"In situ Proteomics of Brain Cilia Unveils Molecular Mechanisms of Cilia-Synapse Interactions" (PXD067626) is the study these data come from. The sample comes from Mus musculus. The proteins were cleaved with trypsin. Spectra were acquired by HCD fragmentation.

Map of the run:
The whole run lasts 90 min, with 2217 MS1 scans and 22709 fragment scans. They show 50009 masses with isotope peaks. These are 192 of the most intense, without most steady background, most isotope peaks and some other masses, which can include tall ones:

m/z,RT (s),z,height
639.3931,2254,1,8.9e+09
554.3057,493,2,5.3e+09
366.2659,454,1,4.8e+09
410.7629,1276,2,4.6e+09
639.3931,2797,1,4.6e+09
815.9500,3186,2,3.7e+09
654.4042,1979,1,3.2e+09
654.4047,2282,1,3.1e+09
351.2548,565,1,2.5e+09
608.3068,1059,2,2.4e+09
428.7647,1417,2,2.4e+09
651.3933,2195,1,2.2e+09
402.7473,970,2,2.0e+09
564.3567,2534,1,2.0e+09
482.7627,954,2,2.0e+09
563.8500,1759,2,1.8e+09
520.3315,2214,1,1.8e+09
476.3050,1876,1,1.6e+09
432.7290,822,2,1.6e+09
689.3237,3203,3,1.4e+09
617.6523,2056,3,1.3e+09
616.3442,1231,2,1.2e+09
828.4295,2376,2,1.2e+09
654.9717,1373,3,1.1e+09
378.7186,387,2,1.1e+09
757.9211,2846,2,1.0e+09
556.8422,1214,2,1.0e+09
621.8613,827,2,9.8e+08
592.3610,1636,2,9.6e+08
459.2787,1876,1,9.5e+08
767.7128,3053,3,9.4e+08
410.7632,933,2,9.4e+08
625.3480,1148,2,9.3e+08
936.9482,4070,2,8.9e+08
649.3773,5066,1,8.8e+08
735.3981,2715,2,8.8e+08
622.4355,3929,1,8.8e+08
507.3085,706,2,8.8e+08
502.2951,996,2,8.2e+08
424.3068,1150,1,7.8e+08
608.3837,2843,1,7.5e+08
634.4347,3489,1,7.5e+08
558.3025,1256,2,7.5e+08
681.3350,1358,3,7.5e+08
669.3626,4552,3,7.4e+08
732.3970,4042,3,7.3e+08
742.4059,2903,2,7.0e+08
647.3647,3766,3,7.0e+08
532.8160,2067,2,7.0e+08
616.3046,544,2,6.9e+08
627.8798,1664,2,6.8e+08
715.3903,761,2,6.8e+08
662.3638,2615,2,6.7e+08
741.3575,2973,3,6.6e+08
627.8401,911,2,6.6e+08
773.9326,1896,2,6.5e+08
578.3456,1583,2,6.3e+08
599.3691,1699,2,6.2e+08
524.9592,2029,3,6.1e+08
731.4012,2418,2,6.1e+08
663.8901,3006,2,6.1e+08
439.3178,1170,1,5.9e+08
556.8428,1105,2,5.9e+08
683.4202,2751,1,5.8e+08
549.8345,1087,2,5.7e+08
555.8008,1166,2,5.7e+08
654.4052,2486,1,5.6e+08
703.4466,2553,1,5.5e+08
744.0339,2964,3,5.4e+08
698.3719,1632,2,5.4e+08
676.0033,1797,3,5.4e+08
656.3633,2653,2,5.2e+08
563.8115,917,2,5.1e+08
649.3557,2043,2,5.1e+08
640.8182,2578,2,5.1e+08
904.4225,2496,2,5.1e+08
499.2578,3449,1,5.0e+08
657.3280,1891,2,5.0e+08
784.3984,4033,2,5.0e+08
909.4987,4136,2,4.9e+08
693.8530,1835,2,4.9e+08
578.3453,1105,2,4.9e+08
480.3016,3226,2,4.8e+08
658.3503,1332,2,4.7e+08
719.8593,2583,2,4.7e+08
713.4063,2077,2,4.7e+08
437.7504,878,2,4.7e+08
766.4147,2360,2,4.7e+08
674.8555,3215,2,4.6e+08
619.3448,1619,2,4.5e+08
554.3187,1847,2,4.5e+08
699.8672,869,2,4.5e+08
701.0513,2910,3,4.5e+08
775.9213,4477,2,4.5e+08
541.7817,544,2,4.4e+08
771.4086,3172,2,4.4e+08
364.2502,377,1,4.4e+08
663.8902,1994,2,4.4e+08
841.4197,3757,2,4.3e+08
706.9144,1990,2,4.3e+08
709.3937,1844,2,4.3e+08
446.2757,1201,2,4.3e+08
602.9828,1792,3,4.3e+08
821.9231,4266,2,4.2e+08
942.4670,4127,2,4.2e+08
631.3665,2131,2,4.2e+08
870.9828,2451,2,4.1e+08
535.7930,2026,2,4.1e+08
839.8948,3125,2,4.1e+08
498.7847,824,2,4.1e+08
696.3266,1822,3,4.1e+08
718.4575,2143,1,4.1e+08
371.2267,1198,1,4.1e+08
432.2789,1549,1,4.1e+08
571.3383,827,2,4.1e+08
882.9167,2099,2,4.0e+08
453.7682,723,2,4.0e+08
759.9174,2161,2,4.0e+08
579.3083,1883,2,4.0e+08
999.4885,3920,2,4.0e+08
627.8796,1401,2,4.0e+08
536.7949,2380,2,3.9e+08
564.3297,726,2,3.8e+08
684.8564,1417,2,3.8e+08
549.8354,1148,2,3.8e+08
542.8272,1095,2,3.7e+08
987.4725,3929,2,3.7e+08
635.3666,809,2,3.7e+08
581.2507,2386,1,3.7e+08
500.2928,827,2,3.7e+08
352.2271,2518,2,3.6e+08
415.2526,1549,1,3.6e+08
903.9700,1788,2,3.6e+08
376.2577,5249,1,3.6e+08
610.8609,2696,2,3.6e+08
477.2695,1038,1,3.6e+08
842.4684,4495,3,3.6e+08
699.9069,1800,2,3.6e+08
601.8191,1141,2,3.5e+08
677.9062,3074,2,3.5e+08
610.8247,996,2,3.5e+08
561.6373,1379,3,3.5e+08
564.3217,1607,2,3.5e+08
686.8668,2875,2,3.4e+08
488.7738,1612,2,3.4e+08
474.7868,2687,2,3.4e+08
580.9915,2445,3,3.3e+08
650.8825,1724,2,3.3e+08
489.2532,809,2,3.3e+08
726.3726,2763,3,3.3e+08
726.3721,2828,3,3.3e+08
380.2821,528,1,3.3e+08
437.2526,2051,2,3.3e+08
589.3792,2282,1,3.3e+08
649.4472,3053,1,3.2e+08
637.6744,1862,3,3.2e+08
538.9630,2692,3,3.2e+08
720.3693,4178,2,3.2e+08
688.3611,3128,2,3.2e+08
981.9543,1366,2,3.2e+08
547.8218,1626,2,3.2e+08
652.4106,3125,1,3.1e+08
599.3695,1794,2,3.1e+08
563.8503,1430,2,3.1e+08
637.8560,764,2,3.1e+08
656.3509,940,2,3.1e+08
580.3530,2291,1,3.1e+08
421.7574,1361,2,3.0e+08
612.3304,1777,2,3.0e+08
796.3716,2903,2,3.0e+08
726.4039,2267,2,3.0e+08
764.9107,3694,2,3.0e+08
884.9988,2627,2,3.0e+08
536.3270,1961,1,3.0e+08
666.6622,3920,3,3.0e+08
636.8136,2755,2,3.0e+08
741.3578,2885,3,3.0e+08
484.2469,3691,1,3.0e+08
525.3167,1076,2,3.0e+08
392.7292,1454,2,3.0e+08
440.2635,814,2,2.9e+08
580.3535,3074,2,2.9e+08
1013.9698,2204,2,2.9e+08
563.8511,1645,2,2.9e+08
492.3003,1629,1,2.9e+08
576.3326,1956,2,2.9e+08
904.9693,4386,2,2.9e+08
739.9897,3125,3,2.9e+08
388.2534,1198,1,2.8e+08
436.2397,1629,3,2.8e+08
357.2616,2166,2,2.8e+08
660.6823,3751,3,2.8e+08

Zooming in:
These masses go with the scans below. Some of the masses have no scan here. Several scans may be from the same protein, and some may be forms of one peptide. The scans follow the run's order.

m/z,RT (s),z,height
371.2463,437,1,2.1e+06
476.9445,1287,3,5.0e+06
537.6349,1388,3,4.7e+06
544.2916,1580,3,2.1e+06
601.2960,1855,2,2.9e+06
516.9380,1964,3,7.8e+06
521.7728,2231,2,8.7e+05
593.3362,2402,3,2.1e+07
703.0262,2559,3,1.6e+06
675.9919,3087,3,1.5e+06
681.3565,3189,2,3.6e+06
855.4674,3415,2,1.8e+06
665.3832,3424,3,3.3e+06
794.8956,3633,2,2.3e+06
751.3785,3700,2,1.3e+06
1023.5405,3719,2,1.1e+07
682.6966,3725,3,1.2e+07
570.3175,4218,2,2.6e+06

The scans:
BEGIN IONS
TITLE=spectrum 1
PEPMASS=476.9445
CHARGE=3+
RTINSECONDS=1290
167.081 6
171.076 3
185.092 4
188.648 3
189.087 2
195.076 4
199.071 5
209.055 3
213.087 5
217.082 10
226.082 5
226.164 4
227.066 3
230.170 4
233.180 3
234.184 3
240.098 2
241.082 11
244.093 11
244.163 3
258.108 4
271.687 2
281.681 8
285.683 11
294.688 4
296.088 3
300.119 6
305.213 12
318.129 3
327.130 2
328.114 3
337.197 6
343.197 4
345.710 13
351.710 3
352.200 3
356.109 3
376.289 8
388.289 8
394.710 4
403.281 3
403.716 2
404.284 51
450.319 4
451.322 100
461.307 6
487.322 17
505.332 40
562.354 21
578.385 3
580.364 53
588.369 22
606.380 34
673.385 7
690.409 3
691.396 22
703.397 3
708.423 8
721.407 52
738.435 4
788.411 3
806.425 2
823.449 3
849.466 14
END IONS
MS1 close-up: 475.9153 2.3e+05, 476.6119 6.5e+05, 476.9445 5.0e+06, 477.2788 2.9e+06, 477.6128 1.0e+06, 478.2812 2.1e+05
Fragment matches:
451.322	y1
580.364	y2
721.407	b4
404.284	b1
505.332	b2
606.380	b3
691.396	y3-17
588.369	b3-18
562.354	y2-18
487.322	b2-18
849.466	b5
345.710	y3-18^2+
305.213	cleaved tag
244.093	int. DQ
217.082	int. TD
281.681	y2-18^2+
376.289	a1
708.423	y3
300.119	int. TTD-18
199.071	int. TD-18
258.108	int. QE
226.164	y1^2+
578.385	a3
318.129	int. TTD
823.449	y4
703.397	b4-18
690.409	y3-18
806.425	y4-17
189.087	int. TD-28
240.098	int. QE-18
403.716	y4-17^2+
Best candidate: [TMTpro]-VTTDQEK[TMTpro] (0.99)
From: Microtubule-associated protein 2 (Map2, P20357)

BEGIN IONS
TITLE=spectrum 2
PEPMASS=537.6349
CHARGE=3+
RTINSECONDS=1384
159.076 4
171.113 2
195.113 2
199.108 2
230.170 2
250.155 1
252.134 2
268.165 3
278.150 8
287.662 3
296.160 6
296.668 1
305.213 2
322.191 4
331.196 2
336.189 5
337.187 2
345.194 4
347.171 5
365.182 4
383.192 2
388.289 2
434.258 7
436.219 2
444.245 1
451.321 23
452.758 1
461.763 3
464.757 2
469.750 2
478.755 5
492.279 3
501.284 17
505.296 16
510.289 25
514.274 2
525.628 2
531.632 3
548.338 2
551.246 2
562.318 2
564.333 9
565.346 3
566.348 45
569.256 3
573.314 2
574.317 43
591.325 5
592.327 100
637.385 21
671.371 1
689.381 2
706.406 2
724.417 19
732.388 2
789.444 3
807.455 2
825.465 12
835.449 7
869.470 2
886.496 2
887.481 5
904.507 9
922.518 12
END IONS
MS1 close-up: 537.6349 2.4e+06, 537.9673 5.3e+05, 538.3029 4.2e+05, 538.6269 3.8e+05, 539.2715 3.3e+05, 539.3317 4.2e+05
Fragment matches:
592.327	b3
566.348	y2
574.317	b3-18
510.289	y7^2+
451.321	y1
637.385	y3
724.417	y4
501.284	y7-18^2+
505.296	b2
922.518	y6
825.465	y5
904.507	y6-18
564.333	a3
278.150	int. PPT-18
434.258	b1
296.160	int. PPT
887.481	b6
159.076	int. AS
569.256	int. PPTSAD
461.763	y6^2+
531.632	precursor-18^3+
305.213	cleaved tag
706.406	y4-18
383.192	int. SPPT
869.470	b6-18
171.113	int. PT-28
199.108	int. PT
807.455	y5-18
195.113	int. PP
689.381	b4
548.338	y2-18
452.758	y6-18^2+
671.371	b4-18
Best candidate: [TMTpro]-EASPPTSADK[TMTpro] (0.99)
From: Microtubule-associated protein 2 (Map2, P20357)

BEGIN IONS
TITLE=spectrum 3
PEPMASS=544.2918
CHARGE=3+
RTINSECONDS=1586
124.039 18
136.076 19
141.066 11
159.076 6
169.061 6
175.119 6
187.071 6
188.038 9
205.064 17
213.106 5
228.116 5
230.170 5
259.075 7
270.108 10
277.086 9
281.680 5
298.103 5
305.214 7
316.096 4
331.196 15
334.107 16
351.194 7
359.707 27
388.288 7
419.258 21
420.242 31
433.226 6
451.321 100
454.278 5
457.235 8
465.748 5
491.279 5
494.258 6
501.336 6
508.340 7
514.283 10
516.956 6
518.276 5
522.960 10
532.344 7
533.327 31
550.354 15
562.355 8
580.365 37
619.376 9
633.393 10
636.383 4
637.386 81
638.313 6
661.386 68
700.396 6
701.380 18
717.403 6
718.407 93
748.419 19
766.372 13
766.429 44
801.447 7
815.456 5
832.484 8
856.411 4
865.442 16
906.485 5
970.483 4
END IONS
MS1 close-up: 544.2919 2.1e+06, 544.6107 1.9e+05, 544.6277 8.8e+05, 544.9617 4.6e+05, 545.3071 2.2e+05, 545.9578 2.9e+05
Fragment matches:
451.321	y1
718.407	b4
637.386	y3
661.386	b3
766.429	y4
580.365	y2
420.242	b1
533.327	b2
748.419	y4-18
701.380	b4-17
205.064	int. GM[Oxidation]
334.107	int. GM[Oxidation]E
865.442	b5
522.960	precursor-64^3+
633.393	a3
277.086	int. M[Oxidation]E
619.376	y3-18
562.355	y2-18
457.235	y5^2+
801.447	b5-64
259.075	int. M[Oxidation]E-18
305.214	cleaved tag
169.061	int. EG-18
187.071	int. EG
700.396	b4-18
159.076	int. EG-28
281.680	y2-18^2+
906.485	y6-64
316.096	int. GM[Oxidation]E-18
970.483	y6
Best candidate: [TMTpro]-DLQGM[Oxidation]EGEK[TMTpro] (0.99)
From: Microtubule-associated protein 2 (Map2, P20357)

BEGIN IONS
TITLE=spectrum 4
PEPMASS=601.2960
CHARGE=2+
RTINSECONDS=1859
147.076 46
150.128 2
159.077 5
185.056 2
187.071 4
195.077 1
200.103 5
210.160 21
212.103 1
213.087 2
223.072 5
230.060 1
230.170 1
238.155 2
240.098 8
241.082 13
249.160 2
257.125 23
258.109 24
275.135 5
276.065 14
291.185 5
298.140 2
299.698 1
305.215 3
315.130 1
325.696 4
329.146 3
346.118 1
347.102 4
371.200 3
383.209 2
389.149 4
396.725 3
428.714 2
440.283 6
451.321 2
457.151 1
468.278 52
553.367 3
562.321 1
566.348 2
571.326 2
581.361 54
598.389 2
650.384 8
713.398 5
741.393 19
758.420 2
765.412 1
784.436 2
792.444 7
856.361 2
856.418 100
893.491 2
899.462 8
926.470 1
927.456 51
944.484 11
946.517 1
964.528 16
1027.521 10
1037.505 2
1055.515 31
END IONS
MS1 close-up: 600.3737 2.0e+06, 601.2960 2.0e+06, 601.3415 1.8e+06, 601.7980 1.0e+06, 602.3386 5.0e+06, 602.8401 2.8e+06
Fragment matches:
856.418	b4
581.361	b2
468.278	b1
927.456	b5
147.076	y1
1055.515	b6
258.109	y2-17
257.125	y2-18
741.393	b3
276.065	int. C[Carbamidomethyl]D
1027.521	a6
899.462	a5
440.283	a1
159.077	int. DA-28
713.398	a3
275.135	y2
200.103	int. AQ
389.149	int. LC[Carbamidomethyl]D
187.071	int. DA
347.102	int. C[Carbamidomethyl]DA
329.146	y3-17
305.215	cleaved tag
553.367	a2
1037.505	b6-18
315.130	int. DAQ
Best candidate: [TMTpro]-YLC[Carbamidomethyl]DAQQ (0.99)
From: Glutathione S-transferase LANCL1 (Lancl1, O89112)

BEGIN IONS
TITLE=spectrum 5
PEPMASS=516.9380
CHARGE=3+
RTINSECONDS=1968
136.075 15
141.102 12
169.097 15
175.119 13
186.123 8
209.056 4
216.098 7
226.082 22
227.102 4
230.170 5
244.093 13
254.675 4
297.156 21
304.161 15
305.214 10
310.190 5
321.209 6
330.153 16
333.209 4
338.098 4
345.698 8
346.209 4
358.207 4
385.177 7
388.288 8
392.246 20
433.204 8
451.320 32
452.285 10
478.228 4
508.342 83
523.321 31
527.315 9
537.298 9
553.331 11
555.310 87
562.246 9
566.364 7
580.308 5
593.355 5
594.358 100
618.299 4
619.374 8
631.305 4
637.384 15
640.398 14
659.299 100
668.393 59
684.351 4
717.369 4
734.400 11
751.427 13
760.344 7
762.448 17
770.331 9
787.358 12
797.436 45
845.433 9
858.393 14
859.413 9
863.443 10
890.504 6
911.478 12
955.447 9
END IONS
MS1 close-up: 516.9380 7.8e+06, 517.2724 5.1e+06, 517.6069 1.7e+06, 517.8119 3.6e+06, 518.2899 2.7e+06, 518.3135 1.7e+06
Fragment matches:
659.299	y5
594.358	b3
523.321	b2
297.156	int. PAQ
762.448	b5
330.153	y5^2+
304.161	y2
858.393	y7
175.119	y1
787.358	y6
305.214	cleaved tag
452.285	b1
770.331	y6-17
562.246	y4
955.447	y8
433.204	y3
566.364	a3
385.177	y6-18^2+
890.504	b6
478.228	y8^2+
Best candidate: [TMTpro]-FAAPAQPEEER (0.99)
From: Microtubule-associated protein 2 (Map2, P20357)

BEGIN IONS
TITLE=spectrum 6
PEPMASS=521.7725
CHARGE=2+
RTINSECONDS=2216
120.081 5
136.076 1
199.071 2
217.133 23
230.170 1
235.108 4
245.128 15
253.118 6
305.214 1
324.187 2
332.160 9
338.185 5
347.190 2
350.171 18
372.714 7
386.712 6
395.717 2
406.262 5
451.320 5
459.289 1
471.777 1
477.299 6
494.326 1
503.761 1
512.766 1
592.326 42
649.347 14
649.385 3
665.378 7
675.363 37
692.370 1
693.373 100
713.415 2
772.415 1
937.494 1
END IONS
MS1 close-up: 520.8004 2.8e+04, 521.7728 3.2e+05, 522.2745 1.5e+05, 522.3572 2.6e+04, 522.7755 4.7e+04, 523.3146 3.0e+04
Fragment matches:
693.373	b4
592.326	b3
675.363	b4-18
217.133	int. PF-28
350.171	y3
245.128	int. PF
332.160	y3-18
665.378	a4
477.299	b2
253.118	y2
120.081	imm. F
406.262	b1
235.108	y2-18
305.214	cleaved tag
937.494	b6
459.289	b2-18
512.766	precursor-18^2+
772.415	b5-18
Best candidate: [TMTpro]-TADTPFS (0.99)
From: Glutathione S-transferase LANCL1 (Lancl1, O89112)

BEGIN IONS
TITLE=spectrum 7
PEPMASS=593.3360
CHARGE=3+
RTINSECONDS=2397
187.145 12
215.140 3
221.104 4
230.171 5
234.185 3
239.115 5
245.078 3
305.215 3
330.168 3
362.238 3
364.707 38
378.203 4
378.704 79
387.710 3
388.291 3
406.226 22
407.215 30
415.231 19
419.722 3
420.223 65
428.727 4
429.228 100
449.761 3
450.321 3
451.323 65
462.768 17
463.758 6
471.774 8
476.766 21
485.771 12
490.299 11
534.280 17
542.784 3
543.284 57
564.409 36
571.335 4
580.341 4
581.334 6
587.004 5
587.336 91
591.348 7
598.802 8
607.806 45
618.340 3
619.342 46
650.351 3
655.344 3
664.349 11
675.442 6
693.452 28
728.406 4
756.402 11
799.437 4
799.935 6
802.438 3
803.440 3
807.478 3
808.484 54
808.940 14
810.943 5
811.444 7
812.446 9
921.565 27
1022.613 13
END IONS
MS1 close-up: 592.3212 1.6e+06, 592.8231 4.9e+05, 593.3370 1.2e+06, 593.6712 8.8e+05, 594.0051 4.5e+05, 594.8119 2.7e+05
Fragment matches:
429.228	b5^2+
587.336	precursor-18^3+
378.704	b4^2+
420.223	b5-18^2+
451.323	y1
543.284	b7^2+
808.484	y4
619.342	b3
607.806	b8^2+
564.409	y2
693.452	y3
921.565	y5
476.766	b6-18^2+
534.280	b7-18^2+
1022.613	y6
485.771	b6^2+
187.145	int. TI-28
756.402	b4
490.299	b2
664.349	b9^2+
598.802	b8-18^2+
591.348	a3
675.442	y3-18
239.115	int. HT
221.104	int. HT-18
580.341	y7^2+
728.406	a4
571.335	y7-18^2+
305.215	cleaved tag
362.238	b1
215.140	int. TI
330.168	int. TID
245.078	int. DE
655.344	b9-18^2+
Best candidate: [TMTpro]-GQEHTIDELK[TMTpro] (0.99)
From: Microtubule-associated protein 2 (Map2, P20357)

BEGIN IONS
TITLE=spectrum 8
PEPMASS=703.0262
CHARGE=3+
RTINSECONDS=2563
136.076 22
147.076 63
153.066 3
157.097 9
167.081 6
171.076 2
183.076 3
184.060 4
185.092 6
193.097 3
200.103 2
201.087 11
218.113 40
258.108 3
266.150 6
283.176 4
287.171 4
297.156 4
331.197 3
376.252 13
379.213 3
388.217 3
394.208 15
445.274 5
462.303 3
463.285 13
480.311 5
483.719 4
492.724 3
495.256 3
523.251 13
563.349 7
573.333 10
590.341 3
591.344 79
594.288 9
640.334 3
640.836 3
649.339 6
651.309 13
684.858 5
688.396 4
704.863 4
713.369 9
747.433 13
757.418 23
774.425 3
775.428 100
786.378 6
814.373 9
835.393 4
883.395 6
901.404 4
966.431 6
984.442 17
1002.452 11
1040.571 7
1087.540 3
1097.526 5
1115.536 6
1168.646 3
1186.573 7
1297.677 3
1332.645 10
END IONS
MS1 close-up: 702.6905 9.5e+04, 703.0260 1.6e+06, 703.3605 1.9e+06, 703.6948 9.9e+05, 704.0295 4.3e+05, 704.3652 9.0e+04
Fragment matches:
775.428	b5
591.344	b3
147.076	y1
218.113	y2
757.418	b5-18
136.076	imm. Y
394.208	int. PPAQ
523.251	int. PPAQE
747.433	a5
376.252	b1
463.285	b2
201.087	y2-17
1332.645	y13
573.333	b3-18
594.288	int. PPAQEA
157.097	int. PS-28
563.349	a3
1040.571	b8
266.150	int. PPA
167.081	int. PS-18
185.092	int. PS
445.274	b2-18
688.396	b4
297.156	int. PAQ
258.108	int. QE
331.197	y3
1297.677	b10
200.103	y2-18
Best candidate: [TMTpro]-ASQPSPPAQEAGYSTLAQ (0.99)
From: Microtubule-associated protein 2 (Map2, P20357)

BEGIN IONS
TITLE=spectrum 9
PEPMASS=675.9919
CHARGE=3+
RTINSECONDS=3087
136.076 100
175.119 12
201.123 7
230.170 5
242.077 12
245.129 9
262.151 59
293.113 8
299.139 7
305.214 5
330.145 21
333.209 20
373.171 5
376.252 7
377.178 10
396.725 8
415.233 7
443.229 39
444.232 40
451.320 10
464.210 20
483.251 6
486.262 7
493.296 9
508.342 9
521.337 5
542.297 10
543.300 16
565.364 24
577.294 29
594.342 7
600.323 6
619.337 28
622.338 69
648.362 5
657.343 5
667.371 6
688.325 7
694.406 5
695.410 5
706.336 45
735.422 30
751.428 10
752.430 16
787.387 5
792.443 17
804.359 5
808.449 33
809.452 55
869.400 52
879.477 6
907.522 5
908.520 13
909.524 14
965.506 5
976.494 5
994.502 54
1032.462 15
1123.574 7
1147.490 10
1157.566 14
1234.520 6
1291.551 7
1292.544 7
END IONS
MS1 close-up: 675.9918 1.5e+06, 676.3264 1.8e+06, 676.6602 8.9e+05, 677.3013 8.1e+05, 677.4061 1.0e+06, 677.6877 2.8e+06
Fragment matches:
136.076	imm. Y
622.338	b3
262.151	y2
994.502	b7
869.400	y7
706.336	y6
735.422	b4
577.294	y5
464.210	y4
792.443	b5
1032.462	y8
1157.566	b8
175.119	y1
1147.490	y9
377.178	y3
493.296	b2
293.113	int. YE
1292.544	y11 13C
201.123	int. LS
688.325	y6-18
1291.551	y11
594.342	a3
879.477	b6
1234.520	y10
305.214	cleaved tag
976.494	b7-18
373.171	int. LGSD
Best candidate: [TMTpro]-STELGSDYYELSDSR (0.99)
From: Microtubule-associated protein 2 (Map2, P20357)

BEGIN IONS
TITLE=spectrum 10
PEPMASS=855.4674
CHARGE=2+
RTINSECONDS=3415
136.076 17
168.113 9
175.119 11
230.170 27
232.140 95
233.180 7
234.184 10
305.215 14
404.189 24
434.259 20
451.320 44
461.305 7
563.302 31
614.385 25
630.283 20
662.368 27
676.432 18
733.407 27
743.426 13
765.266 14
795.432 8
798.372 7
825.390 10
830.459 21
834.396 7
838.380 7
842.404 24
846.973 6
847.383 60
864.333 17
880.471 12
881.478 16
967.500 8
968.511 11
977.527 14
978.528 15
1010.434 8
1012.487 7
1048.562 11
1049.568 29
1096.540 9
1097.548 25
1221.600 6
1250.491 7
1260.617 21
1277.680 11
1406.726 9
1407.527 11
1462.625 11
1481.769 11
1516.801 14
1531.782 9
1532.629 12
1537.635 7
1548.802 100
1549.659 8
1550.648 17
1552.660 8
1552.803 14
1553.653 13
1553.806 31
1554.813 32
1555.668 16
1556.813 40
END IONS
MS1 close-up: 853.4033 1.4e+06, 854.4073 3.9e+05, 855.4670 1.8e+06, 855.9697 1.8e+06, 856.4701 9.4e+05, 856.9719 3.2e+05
Fragment matches:
451.320	y1
563.302	b2
662.368	b3
733.407	b4
614.385	y2
830.459	y4
434.259	b1
136.076	imm. Y
978.528	y5 13C
305.215	cleaved tag
977.527	y5
743.426	y3
880.471	b5
1048.562	y6
1096.540	b7
967.500	b6
Best candidate: [TMTpro]-EEVAFSEYK[TMTpro] (0.99)
From: Microtubule-associated protein 2 (Map2, P20357)

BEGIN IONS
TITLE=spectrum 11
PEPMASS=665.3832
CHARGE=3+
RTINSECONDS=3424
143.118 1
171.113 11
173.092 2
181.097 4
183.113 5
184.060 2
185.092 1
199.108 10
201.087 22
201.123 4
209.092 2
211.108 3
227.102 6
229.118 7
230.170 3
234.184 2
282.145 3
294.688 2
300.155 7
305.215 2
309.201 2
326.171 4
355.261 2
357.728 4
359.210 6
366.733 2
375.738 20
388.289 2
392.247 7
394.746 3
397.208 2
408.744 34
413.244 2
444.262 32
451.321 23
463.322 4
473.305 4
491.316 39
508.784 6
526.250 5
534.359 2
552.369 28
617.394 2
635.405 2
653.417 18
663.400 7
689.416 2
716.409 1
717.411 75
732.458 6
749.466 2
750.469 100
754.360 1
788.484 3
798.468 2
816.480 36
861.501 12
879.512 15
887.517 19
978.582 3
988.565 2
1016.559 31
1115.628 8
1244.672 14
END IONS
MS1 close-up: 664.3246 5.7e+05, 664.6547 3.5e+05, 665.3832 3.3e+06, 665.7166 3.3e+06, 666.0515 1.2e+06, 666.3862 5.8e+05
Fragment matches:
750.469	y4
717.411	b4
491.316	b2
816.480	b5
1016.559	b7
552.369	y2
451.321	y1
201.087	int. AE
375.738	y4^2+
887.517	b6
653.417	y3
879.512	y5
1244.672	b9
861.501	y5-18
171.113	int. VA
199.108	int. PT
1115.628	b8
392.247	b1
300.155	int. EVA
229.118	int. EV
227.102	int. PE
732.458	y4-18
526.250	int. PEVAE
326.171	int. VPE
473.305	b2-18
201.123	int. EV-28
181.097	int. PT-18
463.322	a2
978.582	y6
788.484	a5
282.145	int. EVA-18
211.108	int. EV-18
635.405	y3-18
173.092	int. AE-28
534.359	y2-18
689.416	a4
988.565	a7
366.733	y4-18^2+
305.215	cleaved tag
209.092	int. PE-18
798.468	b5-18
397.208	int. PEVA
143.118	int. VA-28
Best candidate: [TMTpro]-SVPEVAEVEPTTK[TMTpro] (0.99)
From: Microtubule-associated protein 2 (Map2, P20357)

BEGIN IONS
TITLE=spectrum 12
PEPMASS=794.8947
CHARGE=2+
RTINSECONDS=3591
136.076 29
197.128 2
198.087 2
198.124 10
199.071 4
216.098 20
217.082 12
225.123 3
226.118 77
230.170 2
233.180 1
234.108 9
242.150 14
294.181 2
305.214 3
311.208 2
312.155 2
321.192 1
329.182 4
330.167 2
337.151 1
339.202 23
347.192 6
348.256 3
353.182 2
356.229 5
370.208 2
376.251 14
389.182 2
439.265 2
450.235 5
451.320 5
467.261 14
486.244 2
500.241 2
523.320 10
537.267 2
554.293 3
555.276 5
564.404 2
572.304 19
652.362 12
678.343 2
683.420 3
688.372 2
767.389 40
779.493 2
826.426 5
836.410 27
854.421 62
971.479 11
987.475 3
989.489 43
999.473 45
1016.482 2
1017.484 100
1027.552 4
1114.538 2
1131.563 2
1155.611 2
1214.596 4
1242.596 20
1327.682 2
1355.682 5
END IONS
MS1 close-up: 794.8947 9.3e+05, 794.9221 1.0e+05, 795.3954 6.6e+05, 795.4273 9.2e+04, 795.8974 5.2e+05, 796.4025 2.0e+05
Fragment matches:
1017.484	b6
226.118	int. PQ
854.421	b5
999.473	b6-18
989.489	a6
767.389	b4
136.076	imm. Y
836.410	b5-18
339.202	int. PQL
216.098	y2-18
1242.596	b8
572.304	y5
467.261	int. PQLQ
376.251	b1
242.150	int. QL
652.362	b3
217.082	y2-17
198.124	int. PQ-28
523.320	b2
234.108	y2
347.192	y3
1355.682	b9
826.426	a5
555.276	y5-17
329.182	y3-18
1214.596	a8
348.256	a1
554.293	y5-18
305.214	cleaved tag
1114.538	b7
330.167	y3-17
1327.682	a9
370.208	int. QLQ
389.182	int. YPQ
Best candidate: [TMTpro]-AFEDSYPQLQS (0.99)
From: VPS35 endosomal protein-sorting factor-like (Vps35l, Q8BWQ6)

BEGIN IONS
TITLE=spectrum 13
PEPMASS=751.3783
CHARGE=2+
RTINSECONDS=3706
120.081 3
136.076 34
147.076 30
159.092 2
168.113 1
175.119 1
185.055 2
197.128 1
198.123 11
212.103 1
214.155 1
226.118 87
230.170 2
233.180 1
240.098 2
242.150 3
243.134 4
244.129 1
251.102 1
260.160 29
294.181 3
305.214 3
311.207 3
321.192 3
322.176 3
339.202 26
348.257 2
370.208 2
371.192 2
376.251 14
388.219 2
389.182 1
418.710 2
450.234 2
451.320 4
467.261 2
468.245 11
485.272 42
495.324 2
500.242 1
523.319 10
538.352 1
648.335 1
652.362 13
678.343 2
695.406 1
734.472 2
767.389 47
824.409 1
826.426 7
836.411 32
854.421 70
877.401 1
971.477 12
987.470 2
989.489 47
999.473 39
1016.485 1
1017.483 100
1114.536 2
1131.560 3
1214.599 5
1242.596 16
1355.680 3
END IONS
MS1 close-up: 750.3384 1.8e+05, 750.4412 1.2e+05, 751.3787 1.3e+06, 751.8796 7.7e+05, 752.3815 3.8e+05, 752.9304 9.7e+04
Compared with scan 12, the neutral mass is about 87.03 Da lighter. Recurring here: scan 12's b2, b3, b4, b5, b6, b7, b8 and b9. Moved by the same mass: that scan's y2 to 147.076 (y1 here), y3 to 260.160 (y2 here), y5 to 485.272 (y4 here).
Fragment matches:
1017.483	b6
226.118	int. PQ
854.421	b5
767.389	b4
989.489	a6
485.272	y4
999.473	b6-18
136.076	imm. Y
836.411	b5-18
147.076	y1
260.160	y2
339.202	int. PQL
1242.596	b8
376.251	b1
652.362	b3
198.123	int. PQ-28
468.245	y4-17
523.319	b2
826.426	a5
1214.599	a8
243.134	y2-17
120.081	imm. F
305.214	cleaved tag
242.150	y2-18
1355.680	b9
348.257	a1
370.208	y3-18
371.192	y3-17
467.261	y4-18
388.219	y3
1114.536	b7
495.324	a2
389.182	int. YPQ
648.335	y5
251.102	int. SY
Best candidate: [TMTpro]-AFEDSYPQLQ (0.99)
From: VPS35 endosomal protein-sorting factor-like (Vps35l, Q8BWQ6)

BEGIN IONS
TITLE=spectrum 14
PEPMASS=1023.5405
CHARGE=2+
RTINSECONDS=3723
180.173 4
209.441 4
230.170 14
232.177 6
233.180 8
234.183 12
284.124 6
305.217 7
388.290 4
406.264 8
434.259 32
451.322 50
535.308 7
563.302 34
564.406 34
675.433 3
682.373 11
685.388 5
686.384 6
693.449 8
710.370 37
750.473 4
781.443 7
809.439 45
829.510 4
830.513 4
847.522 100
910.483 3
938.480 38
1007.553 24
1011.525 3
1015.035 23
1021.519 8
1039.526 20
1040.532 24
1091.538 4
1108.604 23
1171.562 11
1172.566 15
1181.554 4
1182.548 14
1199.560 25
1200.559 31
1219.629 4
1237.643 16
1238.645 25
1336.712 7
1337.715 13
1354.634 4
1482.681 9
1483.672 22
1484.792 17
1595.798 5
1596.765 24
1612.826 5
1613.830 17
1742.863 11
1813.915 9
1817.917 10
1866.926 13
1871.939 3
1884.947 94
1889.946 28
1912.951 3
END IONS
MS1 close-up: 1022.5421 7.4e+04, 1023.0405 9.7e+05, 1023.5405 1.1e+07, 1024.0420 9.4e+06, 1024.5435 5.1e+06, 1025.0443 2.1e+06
Fragment matches:
847.522	y5
451.322	y1
809.439	b4
938.480	b5
710.370	b3
563.302	b2
564.406	y2
434.259	b1
1200.559	b7 13C
1199.560	b7
1007.553	y6
1040.532	b6 13C
1015.035	precursor-17^2+
1108.604	y7
1039.526	b6
1237.643	y8
1172.566	a7 13C
682.373	a3
1171.562	a7
1482.681	b10
1021.519	b6-18
406.264	a1
693.449	y3
1336.712	y9
305.217	cleaved tag
535.308	a2
781.443	a4
284.124	int. PGE
1595.798	y11-17
1612.826	y11
1181.554	b7-18
750.473	y4
1219.629	y8-18
830.513	y5-18 13C
829.510	y5-18
675.433	y3-18
910.483	a5
Best candidate: [TMTpro]-EEFVETC[Carbamidomethyl]PGELK[TMTpro] (0.99)
From: Microtubule-associated protein 2 (Map2, P20357)

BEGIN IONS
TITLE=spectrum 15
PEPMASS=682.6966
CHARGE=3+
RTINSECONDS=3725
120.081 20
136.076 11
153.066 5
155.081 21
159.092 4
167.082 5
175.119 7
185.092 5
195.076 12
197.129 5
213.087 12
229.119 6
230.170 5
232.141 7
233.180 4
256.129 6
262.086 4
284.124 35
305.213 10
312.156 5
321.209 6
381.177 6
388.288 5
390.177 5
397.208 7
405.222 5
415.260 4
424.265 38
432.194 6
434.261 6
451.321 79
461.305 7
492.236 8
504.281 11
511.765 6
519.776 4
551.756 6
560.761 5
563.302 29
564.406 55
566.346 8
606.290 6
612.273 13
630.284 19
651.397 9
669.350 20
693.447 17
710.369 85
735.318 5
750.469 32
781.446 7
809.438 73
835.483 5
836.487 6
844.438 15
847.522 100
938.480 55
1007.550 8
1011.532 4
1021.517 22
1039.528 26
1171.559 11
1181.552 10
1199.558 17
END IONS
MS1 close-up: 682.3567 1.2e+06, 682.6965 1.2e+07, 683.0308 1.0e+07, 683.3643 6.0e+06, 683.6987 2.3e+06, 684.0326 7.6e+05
The same neutral mass as scan 14, in a different charge state and at about the same time. Shared peaks include scan 14's b6, b7, y1, y2, y3, y4, y5 and y6.
Fragment matches:
847.522	y5
710.369	b3
451.321	y1
809.438	b4
564.406	y2
938.480	b5
424.265	y5^2+
284.124	int. PGE
750.469	y4
563.302	b2
1039.528	b6
1021.517	b6-18
155.081	int. PG
120.081	imm. F
1199.558	b7
693.447	y3
504.281	y6^2+
1171.559	a7
305.213	cleaved tag
1181.552	b7-18
1007.550	y6
781.446	a4
397.208	int. PGEL
229.119	int. VE
434.261	b1
262.086	int. TC[Carbamidomethyl]
415.260	y5-18^2+
1011.532	a6
Best candidate: [TMTpro]-EEFVETC[Carbamidomethyl]PGELK[TMTpro] (0.99)
From: Microtubule-associated protein 2 (Map2, P20357)

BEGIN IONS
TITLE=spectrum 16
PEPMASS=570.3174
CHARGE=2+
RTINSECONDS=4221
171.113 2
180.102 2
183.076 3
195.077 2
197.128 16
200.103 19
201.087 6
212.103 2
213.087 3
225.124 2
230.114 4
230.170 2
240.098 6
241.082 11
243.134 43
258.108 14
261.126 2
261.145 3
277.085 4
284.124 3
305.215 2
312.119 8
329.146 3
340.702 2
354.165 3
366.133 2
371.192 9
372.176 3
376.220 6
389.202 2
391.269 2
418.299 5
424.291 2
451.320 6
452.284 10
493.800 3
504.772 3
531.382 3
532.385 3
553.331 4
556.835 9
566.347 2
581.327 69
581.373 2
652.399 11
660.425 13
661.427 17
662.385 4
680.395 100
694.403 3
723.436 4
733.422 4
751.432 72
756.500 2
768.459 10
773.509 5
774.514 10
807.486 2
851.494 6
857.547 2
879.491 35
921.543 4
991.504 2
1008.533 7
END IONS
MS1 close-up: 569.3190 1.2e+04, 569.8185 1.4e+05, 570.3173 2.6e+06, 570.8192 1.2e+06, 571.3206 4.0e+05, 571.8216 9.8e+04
Fragment matches:
680.395	b3
751.432	b4
581.327	b2
243.134	y2-18
879.491	b5
200.103	int. AQ
258.108	int. QE
652.399	a3
452.284	b1
371.192	y3-18
1008.533	b6
240.098	int. QE-18
851.494	a5
553.331	a2
662.385	b3-18
733.422	b4-18
723.436	a4
230.114	int. QE-28
261.145	y2
329.146	int. AQE
372.176	y3-17
424.291	a1
389.202	y3
991.504	b6-17
171.113	int. VA
305.215	cleaved tag
Best candidate: [TMTpro]-FEVAQEL (0.99)
From: Microtubule-associated protein 2 (Map2, P20357)

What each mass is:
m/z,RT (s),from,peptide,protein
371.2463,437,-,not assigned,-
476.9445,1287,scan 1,[TMTpro]-VTTDQEK[TMTpro],Map2
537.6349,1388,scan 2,[TMTpro]-EASPPTSADK[TMTpro],Map2
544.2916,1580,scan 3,[TMTpro]-DLQGM[Oxidation]EGEK[TMTpro],Map2
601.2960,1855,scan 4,[TMTpro]-YLC[Carbamidomethyl]DAQQ,Lancl1
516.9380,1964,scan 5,[TMTpro]-FAAPAQPEEER,Map2
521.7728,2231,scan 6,[TMTpro]-TADTPFS,Lancl1
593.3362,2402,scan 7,[TMTpro]-GQEHTIDELK[TMTpro],Map2
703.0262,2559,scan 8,[TMTpro]-ASQPSPPAQEAGYSTLAQ,Map2
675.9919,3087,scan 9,[TMTpro]-STELGSDYYELSDSR,Map2
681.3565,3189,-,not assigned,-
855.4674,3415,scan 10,[TMTpro]-EEVAFSEYK[TMTpro],Map2
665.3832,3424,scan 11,[TMTpro]-SVPEVAEVEPTTK[TMTpro],Map2
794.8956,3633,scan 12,[TMTpro]-AFEDSYPQLQS,Vps35l
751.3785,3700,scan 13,[TMTpro]-AFEDSYPQLQ,Vps35l
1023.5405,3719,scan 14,[TMTpro]-EEFVETC[Carbamidomethyl]PGELK[TMTpro],Map2
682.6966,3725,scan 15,[TMTpro]-EEFVETC[Carbamidomethyl]PGELK[TMTpro],Map2
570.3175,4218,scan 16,[TMTpro]-FEVAQEL,Map2

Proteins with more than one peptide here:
- Scans 1, 2, 3, 5, 7, 8, 9, 10, 11, 14, 15 and 16: 11 peptides of Microtubule-associated protein 2 (Map2, P20357). These scans cover residues 210-218, 412-418, 484-493, 583-597, 622-639, 936-945, 1023-1035, 1078-1084, 1273-1284, 1317-1327 and 1362-1370 of its 1828 residues.
- Scans 4 and 6: 2 peptides of Glutathione S-transferase LANCL1 (Lancl1, O89112). These scans cover residues 298-304 and 365-371 of its 399 residues.
- Scans 12 and 13: 2 peptides of VPS35 endosomal protein-sorting factor-like (Vps35l, Q8BWQ6). These scans cover residues 538-548 of its 963 residues.